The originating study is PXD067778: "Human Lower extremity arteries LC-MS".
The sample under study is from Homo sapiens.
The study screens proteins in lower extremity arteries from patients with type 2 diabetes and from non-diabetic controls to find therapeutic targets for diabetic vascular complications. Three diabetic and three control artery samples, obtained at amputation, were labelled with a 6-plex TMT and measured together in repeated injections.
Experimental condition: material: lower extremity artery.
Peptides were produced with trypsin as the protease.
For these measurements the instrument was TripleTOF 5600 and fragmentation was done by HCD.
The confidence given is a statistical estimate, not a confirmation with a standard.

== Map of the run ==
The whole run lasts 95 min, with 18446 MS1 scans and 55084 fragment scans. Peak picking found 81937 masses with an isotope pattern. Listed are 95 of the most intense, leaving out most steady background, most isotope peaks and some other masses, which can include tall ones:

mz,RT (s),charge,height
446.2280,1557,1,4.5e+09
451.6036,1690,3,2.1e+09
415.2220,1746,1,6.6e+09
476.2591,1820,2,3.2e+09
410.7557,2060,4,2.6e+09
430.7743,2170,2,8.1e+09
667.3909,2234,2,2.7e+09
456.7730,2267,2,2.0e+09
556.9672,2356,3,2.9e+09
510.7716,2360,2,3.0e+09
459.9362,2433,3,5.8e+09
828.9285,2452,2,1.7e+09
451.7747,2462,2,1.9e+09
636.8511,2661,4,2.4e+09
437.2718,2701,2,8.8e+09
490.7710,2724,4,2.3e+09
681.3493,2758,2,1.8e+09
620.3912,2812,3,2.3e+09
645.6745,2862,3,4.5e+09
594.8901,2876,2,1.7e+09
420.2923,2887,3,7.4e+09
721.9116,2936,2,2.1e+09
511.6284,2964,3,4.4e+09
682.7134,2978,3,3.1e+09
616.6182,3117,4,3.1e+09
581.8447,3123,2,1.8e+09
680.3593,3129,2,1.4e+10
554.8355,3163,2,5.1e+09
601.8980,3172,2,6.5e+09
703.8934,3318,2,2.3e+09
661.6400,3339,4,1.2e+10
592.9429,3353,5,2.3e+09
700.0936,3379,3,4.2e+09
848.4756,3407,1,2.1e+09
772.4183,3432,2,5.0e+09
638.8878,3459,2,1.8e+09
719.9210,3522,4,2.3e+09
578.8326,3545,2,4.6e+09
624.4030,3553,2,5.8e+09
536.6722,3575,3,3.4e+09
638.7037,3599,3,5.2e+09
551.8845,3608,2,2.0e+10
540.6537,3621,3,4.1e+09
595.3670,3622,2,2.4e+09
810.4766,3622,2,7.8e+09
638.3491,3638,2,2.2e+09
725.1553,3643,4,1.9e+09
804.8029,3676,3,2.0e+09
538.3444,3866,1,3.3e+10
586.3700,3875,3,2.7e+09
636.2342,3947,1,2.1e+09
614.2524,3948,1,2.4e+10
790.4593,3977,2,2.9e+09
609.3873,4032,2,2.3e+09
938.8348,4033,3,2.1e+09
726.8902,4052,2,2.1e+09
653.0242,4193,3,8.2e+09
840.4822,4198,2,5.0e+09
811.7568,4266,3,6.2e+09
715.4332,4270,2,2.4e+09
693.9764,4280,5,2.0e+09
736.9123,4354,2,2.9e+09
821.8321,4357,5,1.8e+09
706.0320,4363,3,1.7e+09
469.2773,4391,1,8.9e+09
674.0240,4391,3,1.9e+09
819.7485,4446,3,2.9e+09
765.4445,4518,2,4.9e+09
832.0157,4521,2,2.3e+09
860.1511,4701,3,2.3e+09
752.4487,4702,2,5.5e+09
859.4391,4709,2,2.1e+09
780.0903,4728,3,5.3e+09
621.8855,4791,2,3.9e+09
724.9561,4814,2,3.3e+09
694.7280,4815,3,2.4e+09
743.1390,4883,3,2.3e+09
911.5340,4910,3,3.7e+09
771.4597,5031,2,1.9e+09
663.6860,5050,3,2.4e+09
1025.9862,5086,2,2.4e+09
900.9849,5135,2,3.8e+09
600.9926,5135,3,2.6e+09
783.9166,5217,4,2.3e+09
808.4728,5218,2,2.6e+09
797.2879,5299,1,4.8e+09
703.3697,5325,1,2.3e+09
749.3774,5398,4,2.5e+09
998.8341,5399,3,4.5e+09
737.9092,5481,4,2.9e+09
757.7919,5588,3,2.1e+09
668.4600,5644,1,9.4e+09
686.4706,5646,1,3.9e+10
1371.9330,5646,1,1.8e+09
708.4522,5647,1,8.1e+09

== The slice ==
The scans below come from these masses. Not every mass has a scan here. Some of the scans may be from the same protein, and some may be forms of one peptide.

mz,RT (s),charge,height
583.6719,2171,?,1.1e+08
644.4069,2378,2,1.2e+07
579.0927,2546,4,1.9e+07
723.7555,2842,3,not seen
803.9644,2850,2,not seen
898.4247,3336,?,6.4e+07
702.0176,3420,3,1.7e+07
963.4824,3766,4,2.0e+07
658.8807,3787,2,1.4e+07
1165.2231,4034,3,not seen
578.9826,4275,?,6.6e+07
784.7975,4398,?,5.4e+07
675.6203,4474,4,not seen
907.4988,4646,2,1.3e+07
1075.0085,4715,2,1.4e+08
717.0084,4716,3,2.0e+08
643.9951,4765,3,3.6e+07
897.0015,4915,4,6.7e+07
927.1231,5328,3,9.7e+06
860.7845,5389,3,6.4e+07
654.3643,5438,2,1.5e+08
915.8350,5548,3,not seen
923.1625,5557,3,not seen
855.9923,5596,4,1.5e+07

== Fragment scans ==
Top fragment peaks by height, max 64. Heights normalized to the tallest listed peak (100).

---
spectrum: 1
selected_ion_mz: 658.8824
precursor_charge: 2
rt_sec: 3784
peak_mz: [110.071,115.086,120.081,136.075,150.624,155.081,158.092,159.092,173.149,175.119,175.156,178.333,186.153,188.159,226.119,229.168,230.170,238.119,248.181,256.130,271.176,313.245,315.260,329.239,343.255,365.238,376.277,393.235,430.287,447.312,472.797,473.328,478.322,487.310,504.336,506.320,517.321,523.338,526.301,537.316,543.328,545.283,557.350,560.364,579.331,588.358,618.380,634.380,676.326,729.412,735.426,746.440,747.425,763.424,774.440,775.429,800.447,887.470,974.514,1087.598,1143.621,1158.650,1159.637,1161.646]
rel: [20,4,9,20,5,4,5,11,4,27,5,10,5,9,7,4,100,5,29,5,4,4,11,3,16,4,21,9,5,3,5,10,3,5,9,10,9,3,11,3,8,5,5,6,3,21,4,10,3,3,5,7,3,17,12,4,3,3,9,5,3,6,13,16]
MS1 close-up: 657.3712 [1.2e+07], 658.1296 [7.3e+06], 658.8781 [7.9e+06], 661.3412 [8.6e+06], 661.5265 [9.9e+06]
Ion assignments: 175.119 (y1 +R), 543.328 (y5), 729.412 (y6 +W), 800.447 (y7 +A), 887.470 (y8 +S), 974.514 (y9 +S), 343.255 (b1 +[+229.1629]-L), 430.287 (b2 +S), 517.321 (b3 +S), 588.358 (b4 +A), 774.440 (b5 +W), 158.092 (y1-NH3), 271.176 (y2-NH3), 526.301 (y5-NH3), 315.260 (a1), 560.364 (a4), 746.440 (a5), 238.119 (internal PGT-H2O), 256.130 (internal PGT), 159.092 (W immonium), 230.170 (cleaved tag)
Assignment: [+229.1629]-LSSAWPGTLR
P(correct): 0.99

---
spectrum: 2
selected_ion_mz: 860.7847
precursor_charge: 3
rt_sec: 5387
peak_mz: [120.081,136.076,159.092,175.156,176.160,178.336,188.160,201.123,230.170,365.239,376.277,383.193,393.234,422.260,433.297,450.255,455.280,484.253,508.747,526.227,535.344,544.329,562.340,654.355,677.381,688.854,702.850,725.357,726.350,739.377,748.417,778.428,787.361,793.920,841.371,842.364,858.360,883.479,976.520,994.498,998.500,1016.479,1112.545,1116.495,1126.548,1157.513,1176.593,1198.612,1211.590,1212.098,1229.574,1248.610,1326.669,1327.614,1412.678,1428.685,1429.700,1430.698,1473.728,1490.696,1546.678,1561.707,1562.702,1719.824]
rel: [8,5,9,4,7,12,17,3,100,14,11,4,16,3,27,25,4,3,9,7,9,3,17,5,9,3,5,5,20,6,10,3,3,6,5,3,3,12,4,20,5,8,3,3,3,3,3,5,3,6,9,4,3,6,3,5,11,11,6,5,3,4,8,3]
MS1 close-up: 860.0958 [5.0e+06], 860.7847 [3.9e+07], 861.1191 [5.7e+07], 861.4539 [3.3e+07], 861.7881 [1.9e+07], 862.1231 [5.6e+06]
Ion assignments: 376.277 (y1 +K[+229.1629]), 433.297 (y2 +G), 562.340 (y3 +E), 748.417 (y4 +W), 998.500 (y6 +D[+21.9819]L), 1198.612 (y8 +TV), 1326.669 (y9 +Q), 1473.728 (y10 +F), 793.920 (y11^2 +I), 393.234 (b1 +[+229.1629]-Y), 450.255 (b2 +G), 677.381 (b4 +IN), 778.428 (b5 +T), 994.498 (b7 +TD), 1719.824 (b13), 544.329 (y3-H2O), 365.239 (a1), 422.260 (a2), 535.344 (a3), 120.081 (F immonium), 136.076 (Y immonium), 159.092 (W immonium), 230.170 (cleaved tag)
Assignment: [+229.1629]-YGINTTDIFQTVDLWEGK[+229.1629] with a sodium ion in place of a proton (+21.982 Da) (unlocalised)
P(correct): 0.90

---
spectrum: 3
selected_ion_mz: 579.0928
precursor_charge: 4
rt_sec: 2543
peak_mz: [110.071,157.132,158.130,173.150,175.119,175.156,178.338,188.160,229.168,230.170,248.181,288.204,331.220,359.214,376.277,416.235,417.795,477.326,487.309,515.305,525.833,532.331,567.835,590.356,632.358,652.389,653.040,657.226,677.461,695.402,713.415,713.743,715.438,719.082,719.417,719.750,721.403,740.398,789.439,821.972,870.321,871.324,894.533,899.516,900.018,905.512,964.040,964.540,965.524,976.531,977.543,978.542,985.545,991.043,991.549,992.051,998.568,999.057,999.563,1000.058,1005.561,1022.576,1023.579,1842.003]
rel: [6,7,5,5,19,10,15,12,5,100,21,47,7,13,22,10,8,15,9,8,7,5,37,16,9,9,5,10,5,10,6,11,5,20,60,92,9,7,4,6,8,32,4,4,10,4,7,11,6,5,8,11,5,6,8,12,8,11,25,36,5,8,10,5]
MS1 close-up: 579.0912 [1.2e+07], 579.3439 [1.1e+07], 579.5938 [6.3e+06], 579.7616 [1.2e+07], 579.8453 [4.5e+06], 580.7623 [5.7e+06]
Ion assignments: 376.277 (y1 +K[+229.1629]), 477.326 (y2 +T), 417.795 (y3^2 +K[+229.1629]), 525.833 (y5^2 +SE), 590.356 (y6^2 +E), 721.403 (y8^2 +FD), 652.389 (y11^3 +GVK[+229.1629]), 359.214 (b1 +[+229.1629]-E), 416.235 (b2 +G), 515.305 (b3 +V), 567.835 (b6^2 +K[+229.1629]FD), 632.358 (b7^2 +E), 740.398 (b9^2 +SE), 331.220 (a1), 487.309 (a3), 230.170 (cleaved tag)
Assignment: [+229.1629]-EGVK[+229.1629]FDESEK[+229.1629]TK[+229.1629]
P(correct): 0.99

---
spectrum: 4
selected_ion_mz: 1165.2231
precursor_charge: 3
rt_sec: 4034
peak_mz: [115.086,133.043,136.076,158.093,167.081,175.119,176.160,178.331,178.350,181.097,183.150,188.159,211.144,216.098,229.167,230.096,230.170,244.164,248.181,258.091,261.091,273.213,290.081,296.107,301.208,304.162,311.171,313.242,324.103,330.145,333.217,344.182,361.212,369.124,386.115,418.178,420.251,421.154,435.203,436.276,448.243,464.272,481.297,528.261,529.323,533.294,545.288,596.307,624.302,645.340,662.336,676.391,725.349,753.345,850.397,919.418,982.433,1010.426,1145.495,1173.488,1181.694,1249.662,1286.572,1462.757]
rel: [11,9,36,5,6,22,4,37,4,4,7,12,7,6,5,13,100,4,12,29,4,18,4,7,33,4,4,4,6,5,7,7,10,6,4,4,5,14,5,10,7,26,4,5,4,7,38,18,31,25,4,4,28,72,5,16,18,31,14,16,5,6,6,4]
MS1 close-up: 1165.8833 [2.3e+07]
Ion assignments: 175.119 (y1 +R), 304.162 (y2 +E), 435.203 (y3 +M), 645.340 (y5 +PI), 1249.662 (y8 +C[+57.0215]SK[+229.1629]), 301.208 (b1 +[+229.1629]-A), 464.272 (b2 +Y), 624.302 (b3 +C[+57.0215]), 753.345 (b4 +E), 850.397 (b5 +P), 1010.426 (b6 +C[+57.0215]), 1173.488 (b7 +Y), 1286.572 (b8 +I), 158.093 (y1-NH3), 418.178 (y3-NH3), 273.213 (a1), 436.276 (a2), 596.307 (a3), 725.349 (a4), 982.433 (a6), 1145.495 (a7), 183.150 (internal PI-CO), 211.144 (internal PI), 216.098 (internal NT), 230.096 (internal PC[+57.0215]-CO), 258.091 (internal PC[+57.0215]), 261.091 (internal ME), 290.081 (internal C[+57.0215]E), 296.107 (internal YC[+57.0215]-CO), 324.103 (internal YC[+57.0215]), 344.182 (internal TLE), 421.154 (internal PC[+57.0215]Y), 133.043 (C(cam) immonium), 136.076 (Y immonium), 230.170 (cleaved tag)
Assignment: [+229.1629]-AYC[+57.0215]EPC[+57.0215]YINTLEQC[+57.0215]NVC[+57.0215]SK[+229.1629]PIMER
P(correct): 0.99

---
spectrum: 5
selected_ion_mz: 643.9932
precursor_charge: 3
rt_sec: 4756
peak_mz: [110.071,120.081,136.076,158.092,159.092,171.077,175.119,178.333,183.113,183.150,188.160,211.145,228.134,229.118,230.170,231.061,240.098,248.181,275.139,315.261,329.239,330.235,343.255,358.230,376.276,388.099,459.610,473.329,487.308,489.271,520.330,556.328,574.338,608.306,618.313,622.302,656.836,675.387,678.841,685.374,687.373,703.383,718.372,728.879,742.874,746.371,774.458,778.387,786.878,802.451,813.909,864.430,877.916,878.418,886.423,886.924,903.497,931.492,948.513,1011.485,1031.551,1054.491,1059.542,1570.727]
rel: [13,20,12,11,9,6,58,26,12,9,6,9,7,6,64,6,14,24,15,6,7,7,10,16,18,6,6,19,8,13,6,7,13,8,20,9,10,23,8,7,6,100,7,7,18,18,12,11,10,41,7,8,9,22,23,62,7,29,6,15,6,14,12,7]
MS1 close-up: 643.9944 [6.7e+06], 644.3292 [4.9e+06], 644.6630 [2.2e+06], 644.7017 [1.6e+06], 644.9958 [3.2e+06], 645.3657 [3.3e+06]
Ion assignments: no assignments
Assignment: unidentified

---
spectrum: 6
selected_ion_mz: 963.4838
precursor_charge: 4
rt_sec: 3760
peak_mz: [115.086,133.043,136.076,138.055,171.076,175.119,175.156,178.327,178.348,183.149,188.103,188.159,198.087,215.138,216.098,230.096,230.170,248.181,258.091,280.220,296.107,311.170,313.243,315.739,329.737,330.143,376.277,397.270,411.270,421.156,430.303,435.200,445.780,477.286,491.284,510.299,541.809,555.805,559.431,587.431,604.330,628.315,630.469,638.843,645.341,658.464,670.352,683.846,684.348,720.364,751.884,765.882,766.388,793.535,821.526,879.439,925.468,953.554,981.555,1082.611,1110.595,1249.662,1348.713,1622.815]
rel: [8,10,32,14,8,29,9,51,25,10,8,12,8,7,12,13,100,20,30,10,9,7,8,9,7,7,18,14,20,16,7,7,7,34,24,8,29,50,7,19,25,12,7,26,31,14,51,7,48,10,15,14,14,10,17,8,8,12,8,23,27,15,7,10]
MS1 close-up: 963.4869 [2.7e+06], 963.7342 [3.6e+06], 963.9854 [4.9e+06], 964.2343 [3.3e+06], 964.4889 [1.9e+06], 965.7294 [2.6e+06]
Against scan 4, the neutral mass is about 357.26 Da heavier. Shared peaks include that scan's y1, y3, y5 and y8. Moved by the same mass: scan 4's b1 to 658.464 (b2 here), b2 to 821.526 (b3 here), b3 to 981.555 (b4 here), b4 to 1110.595 (b5 here).
Ion assignments: 175.119 (y1 +R), 435.200 (y3 +ME), 645.341 (y5 +PI), 1249.662 (y8 +C[+57.0215]SK[+229.1629]), 1348.713 (y9 +V), 1622.815 (y11 +C[+57.0215]N), 587.431 (b1 +[+229.1629]-K[+229.1629]), 658.464 (b2 +A), 329.737 (b2^2), 821.526 (b3 +Y), 411.270 (b3^2), 981.555 (b4 +C[+57.0215]), 491.284 (b4^2), 1110.595 (b5 +E), 555.805 (b5^2), 604.330 (b6^2 +P), 684.348 (b7^2 +C[+57.0215]), 765.882 (b8^2 +Y), 879.439 (b10^2 +IN), 628.315 (y5-NH3), 559.431 (a1), 630.469 (a2), 793.535 (a3), 1082.611 (a5), 421.156 (internal PC[+57.0215]Y), 133.043 (C(cam) immonium), 136.076 (Y immonium), 230.170 (cleaved tag), 766.388 (b8^2+i)
Assignment: [+229.1629]-K[+229.1629]AYC[+57.0215]EPC[+57.0215]YINTLEQC[+57.0215]NVC[+57.0215]SK[+229.1629]PIMER
P(correct): 0.99

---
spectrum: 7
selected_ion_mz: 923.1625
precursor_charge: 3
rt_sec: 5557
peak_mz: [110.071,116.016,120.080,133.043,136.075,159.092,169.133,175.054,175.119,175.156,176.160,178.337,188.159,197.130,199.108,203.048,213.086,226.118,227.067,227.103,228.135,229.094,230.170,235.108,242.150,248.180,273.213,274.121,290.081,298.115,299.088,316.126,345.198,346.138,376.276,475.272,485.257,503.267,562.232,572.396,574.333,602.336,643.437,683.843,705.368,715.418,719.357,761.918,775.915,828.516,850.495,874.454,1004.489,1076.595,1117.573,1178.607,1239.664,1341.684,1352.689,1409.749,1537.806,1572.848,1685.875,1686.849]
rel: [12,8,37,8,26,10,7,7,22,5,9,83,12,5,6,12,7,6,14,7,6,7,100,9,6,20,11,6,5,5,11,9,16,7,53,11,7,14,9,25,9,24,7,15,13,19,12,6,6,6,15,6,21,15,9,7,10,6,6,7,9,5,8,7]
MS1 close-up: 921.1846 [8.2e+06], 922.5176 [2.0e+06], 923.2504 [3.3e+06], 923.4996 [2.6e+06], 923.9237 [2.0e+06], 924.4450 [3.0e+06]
Ion assignments: 376.276 (y1 +K[+229.1629]), 572.396 (y3 +PV), 643.437 (y4 +A), 828.516 (y6 +GQ), 1076.595 (y8 +PE[+21.9819]), 1239.664 (y9 +Y), 1537.806 (y12 +NAL), 345.198 (b1 +[+229.1629]-D), 503.267 (b3 +GT), 602.336 (b4 +V), 715.418 (b5 +L), 1004.489 (b7 +C[+57.0215]E), 1117.573 (b8 +L), 485.257 (b3-H2O), 475.272 (a3), 133.043 (C(cam) immonium), 136.075 (Y immonium), 230.170 (cleaved tag)
Assignment: [+229.1629]-DGTVLC[+57.0215]ELINALYPEGQAPVK[+229.1629] with a sodium ion in place of a proton (+21.982 Da); the site is not settled
P(correct): 0.90

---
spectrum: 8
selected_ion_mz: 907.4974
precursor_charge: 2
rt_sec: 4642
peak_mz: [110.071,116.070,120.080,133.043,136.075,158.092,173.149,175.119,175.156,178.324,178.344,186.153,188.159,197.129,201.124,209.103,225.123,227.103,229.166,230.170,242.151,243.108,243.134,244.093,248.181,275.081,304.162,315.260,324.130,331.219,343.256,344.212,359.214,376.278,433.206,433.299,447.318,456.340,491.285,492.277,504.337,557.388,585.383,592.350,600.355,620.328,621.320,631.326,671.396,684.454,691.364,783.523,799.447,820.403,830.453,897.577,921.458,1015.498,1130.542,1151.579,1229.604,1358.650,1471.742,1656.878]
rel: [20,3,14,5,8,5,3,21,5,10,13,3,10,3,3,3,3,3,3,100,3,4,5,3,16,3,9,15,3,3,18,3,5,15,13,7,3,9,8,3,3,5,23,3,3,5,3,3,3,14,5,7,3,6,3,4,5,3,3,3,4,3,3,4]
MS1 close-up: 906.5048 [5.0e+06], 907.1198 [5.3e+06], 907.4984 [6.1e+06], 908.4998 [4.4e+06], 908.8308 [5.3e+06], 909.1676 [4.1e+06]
Ion assignments: 175.119 (y1 +R), 304.162 (y2 +E), 433.206 (y3 +E), 1130.542 (y9), 1229.604 (y10 +V), 1358.650 (y11 +E), 1471.742 (y12 +L), 343.256 (b1 +[+229.1629]-I), 456.340 (b2 +L), 585.383 (b3 +E), 684.454 (b4 +V), 783.523 (b5 +V), 897.577 (b6 +N), 158.092 (y1-NH3), 315.260 (a1), 557.388 (a3), 230.170 (cleaved tag)
Assignment: [+229.1629]-ILEVVNQIQDEER
P(correct): 0.99

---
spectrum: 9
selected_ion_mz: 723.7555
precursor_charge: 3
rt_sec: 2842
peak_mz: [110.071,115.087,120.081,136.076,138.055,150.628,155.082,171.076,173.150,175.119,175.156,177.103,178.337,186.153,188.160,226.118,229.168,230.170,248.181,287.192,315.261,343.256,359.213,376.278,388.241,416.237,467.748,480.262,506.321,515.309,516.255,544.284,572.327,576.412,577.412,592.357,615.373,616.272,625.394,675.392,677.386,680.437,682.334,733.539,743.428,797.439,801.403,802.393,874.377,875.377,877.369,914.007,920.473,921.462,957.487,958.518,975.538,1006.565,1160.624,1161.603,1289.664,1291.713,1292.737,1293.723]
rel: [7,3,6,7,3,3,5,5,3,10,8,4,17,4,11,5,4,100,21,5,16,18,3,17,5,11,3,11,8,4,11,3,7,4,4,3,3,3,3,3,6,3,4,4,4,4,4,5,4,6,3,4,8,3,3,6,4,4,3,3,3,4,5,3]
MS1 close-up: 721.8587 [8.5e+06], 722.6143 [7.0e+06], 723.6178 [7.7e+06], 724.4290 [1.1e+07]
Ion assignments: 376.278 (y1 +K[+229.1629]), 733.539 (y2 +K[+229.1629]), 625.394 (y7^2), 914.007 (y12^2), 343.256 (b1 +[+229.1629]-I), 506.321 (b2 +Y), 677.386 (b4 +GN), 920.473 (b6 +QD), 315.261 (a1), 136.076 (Y immonium), 230.170 (cleaved tag)
Assignment: [+229.1629]-IYGNQDTSSQLK[+229.1629]K[+229.1629]
P(correct): 0.99

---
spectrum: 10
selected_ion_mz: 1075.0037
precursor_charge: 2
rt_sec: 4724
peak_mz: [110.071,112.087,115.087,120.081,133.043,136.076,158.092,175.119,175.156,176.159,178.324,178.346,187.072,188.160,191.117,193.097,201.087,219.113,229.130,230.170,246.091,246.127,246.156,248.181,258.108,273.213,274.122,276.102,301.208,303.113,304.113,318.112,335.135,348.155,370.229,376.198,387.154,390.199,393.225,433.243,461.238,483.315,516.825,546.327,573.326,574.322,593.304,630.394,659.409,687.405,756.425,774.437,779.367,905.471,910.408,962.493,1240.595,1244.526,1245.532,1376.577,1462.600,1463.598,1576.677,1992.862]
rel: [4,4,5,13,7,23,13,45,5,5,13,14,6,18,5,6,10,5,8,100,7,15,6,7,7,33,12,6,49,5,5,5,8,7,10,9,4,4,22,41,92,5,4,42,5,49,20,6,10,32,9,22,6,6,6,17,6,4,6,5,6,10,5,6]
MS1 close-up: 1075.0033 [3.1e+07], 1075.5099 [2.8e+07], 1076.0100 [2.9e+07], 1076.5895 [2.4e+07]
Ion assignments: 175.119 (y1 +R), 246.156 (y2 +A), 393.225 (y3 +F), 593.304 (y5 +AE), 779.367 (y7 +GE), 910.408 (y8 +M), 1244.526 (y11 +GYN), 1462.600 (y13 +SM), 301.208 (b1 +[+229.1629]-A), 461.238 (b2 +C[+57.0215]), 574.322 (b3 +L), 687.405 (b4 +I), 774.437 (b5 +S), 905.471 (b6 +M), 962.493 (b7 +G), 158.092 (y1-NH3), 229.130 (y2-NH3), 376.198 (y3-NH3), 756.425 (b5-H2O), 273.213 (a1), 433.243 (a2), 546.327 (a3), 659.409 (a4), 187.072 (internal GE), 191.117 (internal FA-CO), 201.087 (internal EA), 219.113 (internal FA), 246.091 (internal NM), 246.127 (internal C[+57.0215]L-CO), 258.108 (internal GEA), 274.122 (internal C[+57.0215]L), 276.102 (internal SMG), 303.113 (internal NMG), 318.112 (internal MGE), 335.135 (internal GYN), 348.155 (internal AEF), 387.154 (internal GEAE), 112.087 (R-NH3 immonium), 120.081 (F immonium), 133.043 (C(cam) immonium), 136.076 (Y immonium), 230.170 (cleaved tag), 1245.532 (y11+i), 1463.598 (y13+i)
Assignment: [+229.1629]-AC[+57.0215]LISMGYNMGEAEFAR
P(correct): 0.99

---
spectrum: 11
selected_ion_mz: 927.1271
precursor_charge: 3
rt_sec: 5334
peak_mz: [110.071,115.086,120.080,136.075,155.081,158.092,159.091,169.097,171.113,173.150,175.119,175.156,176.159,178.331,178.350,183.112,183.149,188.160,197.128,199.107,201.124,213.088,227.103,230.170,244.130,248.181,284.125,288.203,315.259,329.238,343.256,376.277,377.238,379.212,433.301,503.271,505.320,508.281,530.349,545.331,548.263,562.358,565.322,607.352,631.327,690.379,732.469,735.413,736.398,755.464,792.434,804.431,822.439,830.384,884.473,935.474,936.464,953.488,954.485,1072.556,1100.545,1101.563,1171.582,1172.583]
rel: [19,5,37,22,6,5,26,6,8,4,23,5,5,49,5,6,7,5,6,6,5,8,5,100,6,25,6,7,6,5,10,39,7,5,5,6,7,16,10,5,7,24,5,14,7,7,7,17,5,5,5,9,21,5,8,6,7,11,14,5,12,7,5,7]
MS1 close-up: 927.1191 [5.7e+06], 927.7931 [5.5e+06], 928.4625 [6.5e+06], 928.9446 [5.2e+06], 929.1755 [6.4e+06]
Ion assignments: 376.277 (y1 +K[+229.1629]), 562.358 (y2 +W), 732.469 (y4 +AV), 377.238 (b1 +[+229.1629]-F), 508.281 (b2 +M), 607.352 (b3 +V), 735.413 (b4 +Q), 822.439 (b5 +S), 953.488 (b6 +M), 1100.545 (b7 +F), 1171.582 (b8 +A), 545.331 (y2-NH3), 804.431 (b5-H2O), 935.474 (b6-H2O), 936.464 (b6-NH3), 1072.556 (a7), 120.080 (F immonium), 159.091 (W immonium), 230.170 (cleaved tag), 1172.583 (b8+i)
Assignment: [+229.1629]-FMVQSMFAPTDTSDMEAVWK[+229.1629]
P(correct): 0.99

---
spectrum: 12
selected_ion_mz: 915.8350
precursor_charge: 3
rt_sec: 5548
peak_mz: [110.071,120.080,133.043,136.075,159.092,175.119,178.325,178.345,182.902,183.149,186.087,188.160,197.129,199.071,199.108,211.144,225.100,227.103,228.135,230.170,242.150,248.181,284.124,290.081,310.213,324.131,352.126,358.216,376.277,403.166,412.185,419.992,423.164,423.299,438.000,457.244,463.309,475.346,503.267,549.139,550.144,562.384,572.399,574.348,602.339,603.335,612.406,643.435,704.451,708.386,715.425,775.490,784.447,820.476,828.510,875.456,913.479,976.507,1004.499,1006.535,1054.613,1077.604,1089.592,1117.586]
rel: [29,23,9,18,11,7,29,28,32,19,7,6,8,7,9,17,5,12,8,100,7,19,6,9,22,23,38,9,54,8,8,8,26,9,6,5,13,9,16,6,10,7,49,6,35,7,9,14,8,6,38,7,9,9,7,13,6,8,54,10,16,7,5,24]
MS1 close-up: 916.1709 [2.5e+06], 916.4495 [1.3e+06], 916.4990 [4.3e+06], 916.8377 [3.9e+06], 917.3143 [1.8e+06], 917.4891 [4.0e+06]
Compared with scan 7, this peptide measures about 21.98 Da lighter. Recurring here: scan 7's b4, b5, b7, b8, y1, y3, y4 and y6. Shifted by that mass: scan 7's y8 to 1054.613.
Ion assignments: 376.277 (y1 +K[+229.1629]), 475.346 (y2 +V), 572.399 (y3 +P), 643.435 (y4 +A), 828.510 (y6 +GQ), 1054.613 (y8 +PE), 503.267 (b3 +[+229.1629]-DGT), 602.339 (b4 +V), 715.425 (b5 +L), 875.456 (b6 +C[+57.0215]), 1004.499 (b7 +E), 1117.586 (b8 +L), 976.507 (a7), 1089.592 (a8), 284.124 (internal PEG), 403.166 (internal LC[+57.0215]E), 412.185 (internal PEGQ), 133.043 (C(cam) immonium), 136.075 (Y immonium), 230.170 (cleaved tag)
Assignment: [+229.1629]-DGTVLC[+57.0215]ELINALYPEGQAPVK[+229.1629]
P(correct): 0.99

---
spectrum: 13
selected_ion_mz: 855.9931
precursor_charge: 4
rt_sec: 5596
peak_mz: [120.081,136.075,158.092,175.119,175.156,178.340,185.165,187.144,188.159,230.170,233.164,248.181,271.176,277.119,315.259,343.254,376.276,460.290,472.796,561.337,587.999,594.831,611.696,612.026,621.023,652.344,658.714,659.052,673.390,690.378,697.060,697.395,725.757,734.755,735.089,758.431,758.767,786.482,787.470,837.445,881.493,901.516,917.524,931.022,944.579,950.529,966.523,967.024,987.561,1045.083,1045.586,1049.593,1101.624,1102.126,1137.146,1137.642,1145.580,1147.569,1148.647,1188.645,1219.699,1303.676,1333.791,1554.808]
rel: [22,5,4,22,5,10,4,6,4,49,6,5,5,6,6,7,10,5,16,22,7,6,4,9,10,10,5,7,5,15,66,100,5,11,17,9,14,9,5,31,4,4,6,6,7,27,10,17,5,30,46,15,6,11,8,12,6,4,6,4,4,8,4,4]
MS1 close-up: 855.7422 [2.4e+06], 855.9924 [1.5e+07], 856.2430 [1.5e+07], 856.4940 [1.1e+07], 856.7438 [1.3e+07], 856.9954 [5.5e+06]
Ion assignments: 175.119 (y1 +R), 460.290 (y4 +ATL), 561.337 (y5 +T), 690.378 (y6 +E), 837.445 (y7 +F), 950.529 (y8 +L), 1049.593 (y9 +V), 1148.647 (y10 +V), 1219.699 (y11 +A), 343.254 (b1 +[+229.1629]-I), 944.579 (b4 +K[+229.1629]ED), 472.796 (b4^2), 1188.645 (b6 +ED), 594.831 (b6^2), 1303.676 (b7 +D), 652.344 (b7^2), 881.493 (b9^2 +K[+229.1629]T), 587.999 (b9^3), 931.022 (b10^2 +V), 621.023 (b10^3), 987.561 (b11^2 +L), 658.714 (b11^3), 1045.083 (b12^2 +D), 697.060 (b12^3), 1101.624 (b13^2 +L), 734.755 (b13^3), 1137.146 (b14^2 +A), 758.431 (b14^3), 158.092 (y1-NH3), 271.176 (y2-NH3), 315.259 (a1), 277.119 (internal FE), 120.081 (F immonium), 230.170 (cleaved tag), 659.052 (b11^3+i), 697.395 (b12^3+i), 735.089 (b13^3+i), 758.767 (b14^3+i), 1045.586 (b12^2+i), 1102.126 (b13^2+i), 1137.642 (b14^2+i)
Assignment: [+229.1629]-IK[+229.1629]EDEDDK[+229.1629]TVLDLAVVLFETATLR
P(correct): 0.99

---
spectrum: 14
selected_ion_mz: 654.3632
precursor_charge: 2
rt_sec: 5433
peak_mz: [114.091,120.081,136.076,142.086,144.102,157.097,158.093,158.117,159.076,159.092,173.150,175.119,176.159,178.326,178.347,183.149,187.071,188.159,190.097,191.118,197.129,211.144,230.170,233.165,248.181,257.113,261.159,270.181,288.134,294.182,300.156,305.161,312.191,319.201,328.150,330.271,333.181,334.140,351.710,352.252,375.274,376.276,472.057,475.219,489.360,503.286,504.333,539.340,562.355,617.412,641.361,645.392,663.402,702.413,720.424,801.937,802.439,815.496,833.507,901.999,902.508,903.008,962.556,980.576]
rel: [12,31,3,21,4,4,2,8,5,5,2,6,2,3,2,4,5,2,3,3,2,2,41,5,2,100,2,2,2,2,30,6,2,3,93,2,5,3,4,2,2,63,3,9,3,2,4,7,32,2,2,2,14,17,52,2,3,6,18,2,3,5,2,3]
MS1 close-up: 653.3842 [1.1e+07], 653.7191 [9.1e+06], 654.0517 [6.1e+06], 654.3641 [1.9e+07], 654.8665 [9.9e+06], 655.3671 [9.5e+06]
Ion assignments: 376.276 (y1 +K[+229.1629]), 562.355 (y2 +W), 663.402 (y3 +T), 720.424 (y4 +G), 833.507 (y5 +L), 980.576 (y6 +F), 142.086 (b1 +[+42.0106]-V), 257.113 (b2 +D), 328.150 (b3 +A), 475.219 (b4 +F), 645.392 (y3-H2O), 702.413 (y4-H2O), 351.710 (y4-H2O^2), 815.496 (y5-H2O), 114.091 (a1), 300.156 (a3), 159.076 (internal GT), 187.071 (internal DA), 233.165 (internal FL-CO), 261.159 (internal FL), 288.134 (internal TW), 334.140 (internal DAF), 120.081 (F immonium), 159.092 (W immonium), 230.170 (cleaved tag)
Assignment: [+42.0106]-VDAFLGTWK[+229.1629]
P(correct): 0.99

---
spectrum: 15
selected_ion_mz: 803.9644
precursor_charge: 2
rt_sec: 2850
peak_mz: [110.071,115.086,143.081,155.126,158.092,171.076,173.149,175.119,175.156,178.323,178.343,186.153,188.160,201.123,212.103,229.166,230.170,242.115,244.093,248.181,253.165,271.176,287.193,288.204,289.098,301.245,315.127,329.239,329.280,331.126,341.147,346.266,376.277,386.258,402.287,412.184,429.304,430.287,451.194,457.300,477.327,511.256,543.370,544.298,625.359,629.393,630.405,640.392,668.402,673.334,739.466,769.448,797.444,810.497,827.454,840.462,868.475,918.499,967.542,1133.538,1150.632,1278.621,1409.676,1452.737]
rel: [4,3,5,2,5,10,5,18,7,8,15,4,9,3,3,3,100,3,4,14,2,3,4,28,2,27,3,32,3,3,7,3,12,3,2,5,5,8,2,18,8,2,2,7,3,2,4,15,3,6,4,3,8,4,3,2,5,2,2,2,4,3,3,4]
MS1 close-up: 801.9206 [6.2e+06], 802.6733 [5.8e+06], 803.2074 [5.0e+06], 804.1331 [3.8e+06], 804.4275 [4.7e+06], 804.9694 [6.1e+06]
Ion assignments: 376.277 (y1 +K[+229.1629]), 477.327 (y2 +T), 640.392 (y3 +Y), 739.466 (y4 +V), 810.497 (y5 +A), 1150.632 (y8 +PNE), 329.239 (b1 +[+229.1629]-V), 457.300 (b2 +Q), 668.402 (b4 +PN), 797.444 (b5 +E), 868.475 (b6 +A), 967.542 (b7 +V), 301.245 (a1), 429.304 (a2), 769.448 (a5), 341.147 (internal PNE), 412.184 (internal PNEA), 511.256 (internal PNEAV), 230.170 (cleaved tag)
Assignment: [+229.1629]-VQPNEAVYTK[+229.1629]
P(correct): 0.99

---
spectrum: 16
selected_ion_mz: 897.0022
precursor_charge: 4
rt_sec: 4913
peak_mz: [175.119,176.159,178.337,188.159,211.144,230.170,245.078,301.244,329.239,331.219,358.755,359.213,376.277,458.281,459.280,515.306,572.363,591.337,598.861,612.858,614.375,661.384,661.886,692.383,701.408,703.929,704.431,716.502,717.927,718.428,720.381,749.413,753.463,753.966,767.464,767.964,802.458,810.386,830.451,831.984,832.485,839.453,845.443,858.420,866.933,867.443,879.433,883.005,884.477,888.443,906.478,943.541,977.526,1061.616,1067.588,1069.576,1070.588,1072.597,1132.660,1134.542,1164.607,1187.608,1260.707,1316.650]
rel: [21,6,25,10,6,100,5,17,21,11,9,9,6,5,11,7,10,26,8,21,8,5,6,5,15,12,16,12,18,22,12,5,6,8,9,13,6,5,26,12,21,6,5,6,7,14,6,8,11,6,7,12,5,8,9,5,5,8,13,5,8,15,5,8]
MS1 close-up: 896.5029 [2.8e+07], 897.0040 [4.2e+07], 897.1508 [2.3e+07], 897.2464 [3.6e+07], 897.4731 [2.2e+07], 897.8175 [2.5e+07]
Ion assignments: 175.119 (y1 +R), 1164.607 (y10), 1069.576 (y16^2), 359.213 (b1 +[+229.1629]-E), 458.281 (b2 +V), 515.306 (b3 +G), 614.375 (b4 +V), 906.478 (b6 +YE), 977.526 (b7 +A), 839.453 (b11^2), 1072.597 (b8-H2O), 830.451 (b11-H2O^2), 331.219 (a1), 230.170 (cleaved tag)
Assignment: [+229.1629]-EVGVYEALK[+229.1629]DDSWLK[+229.1629]GEFVTTVQQR
P(correct): 0.90
Likely co-fragmented peptide: [+229.1629]-TQLEELEDELQATEDAK[+229.1629]LR/3 at m/z 897.15, with 459.280 (b2), 572.363 (b3), 701.408 (b4), 716.502 (y4), 1061.616 (y7), 1132.660 (y8), 1187.608 (b8), 1260.707 (y9), 1316.650 (b9)

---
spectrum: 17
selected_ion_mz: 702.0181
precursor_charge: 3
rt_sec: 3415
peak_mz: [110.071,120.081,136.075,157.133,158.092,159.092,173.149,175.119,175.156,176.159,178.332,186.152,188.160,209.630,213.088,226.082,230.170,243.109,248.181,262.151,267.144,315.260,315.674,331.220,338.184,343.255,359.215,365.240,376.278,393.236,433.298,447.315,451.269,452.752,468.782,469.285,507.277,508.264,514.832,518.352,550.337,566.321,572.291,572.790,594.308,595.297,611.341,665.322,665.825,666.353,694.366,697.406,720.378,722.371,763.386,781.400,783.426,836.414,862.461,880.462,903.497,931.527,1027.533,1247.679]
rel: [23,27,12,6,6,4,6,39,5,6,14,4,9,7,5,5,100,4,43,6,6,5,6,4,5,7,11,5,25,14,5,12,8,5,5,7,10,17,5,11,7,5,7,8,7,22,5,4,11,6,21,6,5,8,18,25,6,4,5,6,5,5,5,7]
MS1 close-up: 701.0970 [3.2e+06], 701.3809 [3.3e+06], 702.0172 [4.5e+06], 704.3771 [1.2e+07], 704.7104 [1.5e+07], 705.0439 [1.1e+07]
Ion assignments: 175.119 (y1 +R), 338.184 (y2 +Y), 451.269 (y3 +L), 550.337 (y4 +V), 697.406 (y5 +F), 393.236 (b1 +[+229.1629]-Y), 507.277 (b2 +N), 594.308 (b3 +S), 722.371 (b4 +Q), 836.414 (b5 +N), 158.092 (y1-NH3), 365.240 (a1), 566.321 (a3), 120.081 (F immonium), 136.075 (Y immonium), 230.170 (cleaved tag)
Assignment: [+229.1629]-YNSQNQSNNQFVLYR
P(correct): 0.99
Likely co-fragmented peptide: [+229.1629]-YDSVSVFNGAVSDDSRR/3 at m/z 701.68, with 331.220 (y2), 508.264 (b2), 595.297 (b3), 694.366 (b4), 781.400 (b5), 880.462 (b6), 1027.533 (b7)

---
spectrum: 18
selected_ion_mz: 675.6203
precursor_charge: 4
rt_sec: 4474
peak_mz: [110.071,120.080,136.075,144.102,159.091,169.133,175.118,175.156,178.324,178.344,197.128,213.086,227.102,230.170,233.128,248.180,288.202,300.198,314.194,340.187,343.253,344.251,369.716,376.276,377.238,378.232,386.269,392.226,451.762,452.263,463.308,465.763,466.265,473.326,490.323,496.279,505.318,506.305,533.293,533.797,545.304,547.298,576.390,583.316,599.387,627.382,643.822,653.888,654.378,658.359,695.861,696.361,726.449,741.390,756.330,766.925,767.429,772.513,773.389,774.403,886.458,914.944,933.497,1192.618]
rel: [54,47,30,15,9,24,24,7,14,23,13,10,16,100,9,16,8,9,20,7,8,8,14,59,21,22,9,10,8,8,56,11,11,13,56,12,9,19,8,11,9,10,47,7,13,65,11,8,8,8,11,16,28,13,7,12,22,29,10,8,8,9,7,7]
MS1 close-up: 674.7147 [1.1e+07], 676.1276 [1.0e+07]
Ion assignments: 376.276 (y1 +K[+229.1629]), 463.308 (y2 +S), 576.390 (y3 +I), 772.513 (y5 +PV), 377.238 (b1 +[+229.1629]-F), 490.323 (b2 +L), 627.382 (b3 +H), 314.194 (b3^2), 726.449 (b4 +V), 914.944 (b14^2), 599.387 (a3), 169.133 (internal VP-CO), 197.128 (internal VP), 213.086 (internal PD), 110.071 (H immonium), 120.080 (F immonium), 230.170 (cleaved tag)
Assignment: [+229.1629]-FLHVPDTFEGHFDGVPVISK[+229.1629]
P(correct): 0.99

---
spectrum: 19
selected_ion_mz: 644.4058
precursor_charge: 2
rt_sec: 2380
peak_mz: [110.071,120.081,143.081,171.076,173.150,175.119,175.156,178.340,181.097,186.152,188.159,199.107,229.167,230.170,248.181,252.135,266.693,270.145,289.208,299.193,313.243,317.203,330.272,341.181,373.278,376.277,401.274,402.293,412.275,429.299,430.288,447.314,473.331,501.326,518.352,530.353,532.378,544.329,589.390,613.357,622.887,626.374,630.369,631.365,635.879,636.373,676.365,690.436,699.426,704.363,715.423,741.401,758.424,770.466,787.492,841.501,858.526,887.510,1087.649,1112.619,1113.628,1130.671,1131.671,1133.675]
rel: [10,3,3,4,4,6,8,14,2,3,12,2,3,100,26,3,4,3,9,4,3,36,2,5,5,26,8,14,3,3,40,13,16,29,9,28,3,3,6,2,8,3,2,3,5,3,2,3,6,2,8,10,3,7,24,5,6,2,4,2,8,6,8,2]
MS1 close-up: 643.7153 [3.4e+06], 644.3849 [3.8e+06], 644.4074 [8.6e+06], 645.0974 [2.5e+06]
Ion assignments: 376.277 (y1 +K[+229.1629]), 447.314 (y2 +A), 518.352 (y3 +A), 589.390 (y4 +A), 690.436 (y5 +T), 787.492 (y6 +P), 858.526 (y7 +A), 317.203 (b1 +[+229.1629]-S), 430.288 (b2 +L), 501.326 (b3 +A), 699.426 (b5 +PT), 770.466 (b6 +A), 841.501 (b7 +A), 412.275 (b2-H2O), 289.208 (a1), 402.293 (a2), 473.331 (a3), 143.081 (internal AA), 181.097 (internal PT-H2O), 199.107 (internal PT), 252.135 (internal APT-H2O), 270.145 (internal APT), 341.181 (internal APTA), 230.170 (cleaved tag)
Assignment: [+229.1629]-SLAPTAAAK[+229.1629]
P(correct): 0.99

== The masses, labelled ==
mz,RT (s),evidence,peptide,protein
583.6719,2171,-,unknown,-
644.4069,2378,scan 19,[+229.1629]-SLAPTAAAK[+229.1629],ITIH2
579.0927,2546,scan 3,[+229.1629]-EGVK[+229.1629]FDESEK[+229.1629]TK[+229.1629],HSP90B1
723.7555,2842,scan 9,[+229.1629]-IYGNQDTSSQLK[+229.1629]K[+229.1629],ITIH2
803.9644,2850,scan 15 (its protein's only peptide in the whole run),[+229.1629]-VQPNEAVYTK[+229.1629],G6PD (rests on one peptide)
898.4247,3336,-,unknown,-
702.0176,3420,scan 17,[+229.1629]-YNSQNQSNNQFVLYR,KNG1
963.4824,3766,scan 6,[+229.1629]-K[+229.1629]AYC[+57.0215]EPC[+57.0215]YINTLEQC[+57.0215]NVC[+57.0215]SK[+229.1629]PIMER,LPP
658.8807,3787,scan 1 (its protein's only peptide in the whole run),[+229.1629]-LSSAWPGTLR,HSPB8 (rests on one peptide)
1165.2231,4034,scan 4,[+229.1629]-AYC[+57.0215]EPC[+57.0215]YINTLEQC[+57.0215]NVC[+57.0215]SK[+229.1629]PIMER,LPP
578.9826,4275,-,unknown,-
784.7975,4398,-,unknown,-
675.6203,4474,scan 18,[+229.1629]-FLHVPDTFEGHFDGVPVISK[+229.1629],ITIH2
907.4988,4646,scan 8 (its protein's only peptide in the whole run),[+229.1629]-ILEVVNQIQDEER,ENDOD1 (rests on one peptide)
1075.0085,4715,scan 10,[+229.1629]-AC[+57.0215]LISMGYNMGEAEFAR,ACTN1 (or a close relative)
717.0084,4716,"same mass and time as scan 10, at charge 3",[+229.1629]-AC[+57.0215]LISMGYNMGEAEFAR,ACTN1 (or a close relative)
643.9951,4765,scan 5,unknown,-
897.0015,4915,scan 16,[+229.1629]-EVGVYEALK[+229.1629]DDSWLK[+229.1629]GEFVTTVQQR,MDH1
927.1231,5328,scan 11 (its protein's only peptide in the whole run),[+229.1629]-FMVQSMFAPTDTSDMEAVWK[+229.1629],VAPB (rests on one peptide)
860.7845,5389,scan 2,"[+229.1629]-YGINTTDIFQTVDLWEGK[+229.1629] plus a sodium ion in place of a proton (+21.982 Da), site not determined",TAGLN2
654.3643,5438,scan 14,[+42.0106]-VDAFLGTWK[+229.1629],FABP3
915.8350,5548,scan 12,[+229.1629]-DGTVLC[+57.0215]ELINALYPEGQAPVK[+229.1629],TAGLN2
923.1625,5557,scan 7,"[+229.1629]-DGTVLC[+57.0215]ELINALYPEGQAPVK[+229.1629] and a sodium ion in place of a proton (+21.982 Da), position not fixed by the fragments",TAGLN2
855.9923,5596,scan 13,[+229.1629]-IK[+229.1629]EDEDDK[+229.1629]TVLDLAVVLFETATLR,HSP90B1

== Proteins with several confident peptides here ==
- Scans 2, 7 and 12: 2 peptides of Transgelin-2 (TAGLN2, P37802). These scans cover residues 58-78 and 103-120 of its 199 residues.
- Scans 3 and 13: 2 peptides of Endoplasmin (HSP90B1, P14625). These scans cover residues 594-605 and 701-724 of its 803 residues.
- Scans 4 and 6: 2 peptides of Lipoma-preferred partner (LPP, Q93052). These scans cover residues 462-486 of its 612 residues.
- Scans 9, 18 and 19: 3 peptides of Inter-alpha-trypsin inhibitor heavy chain H2 (ITIH2, P19823). These scans cover residues 223-242, 476-488 and 597-605 of its 946 residues.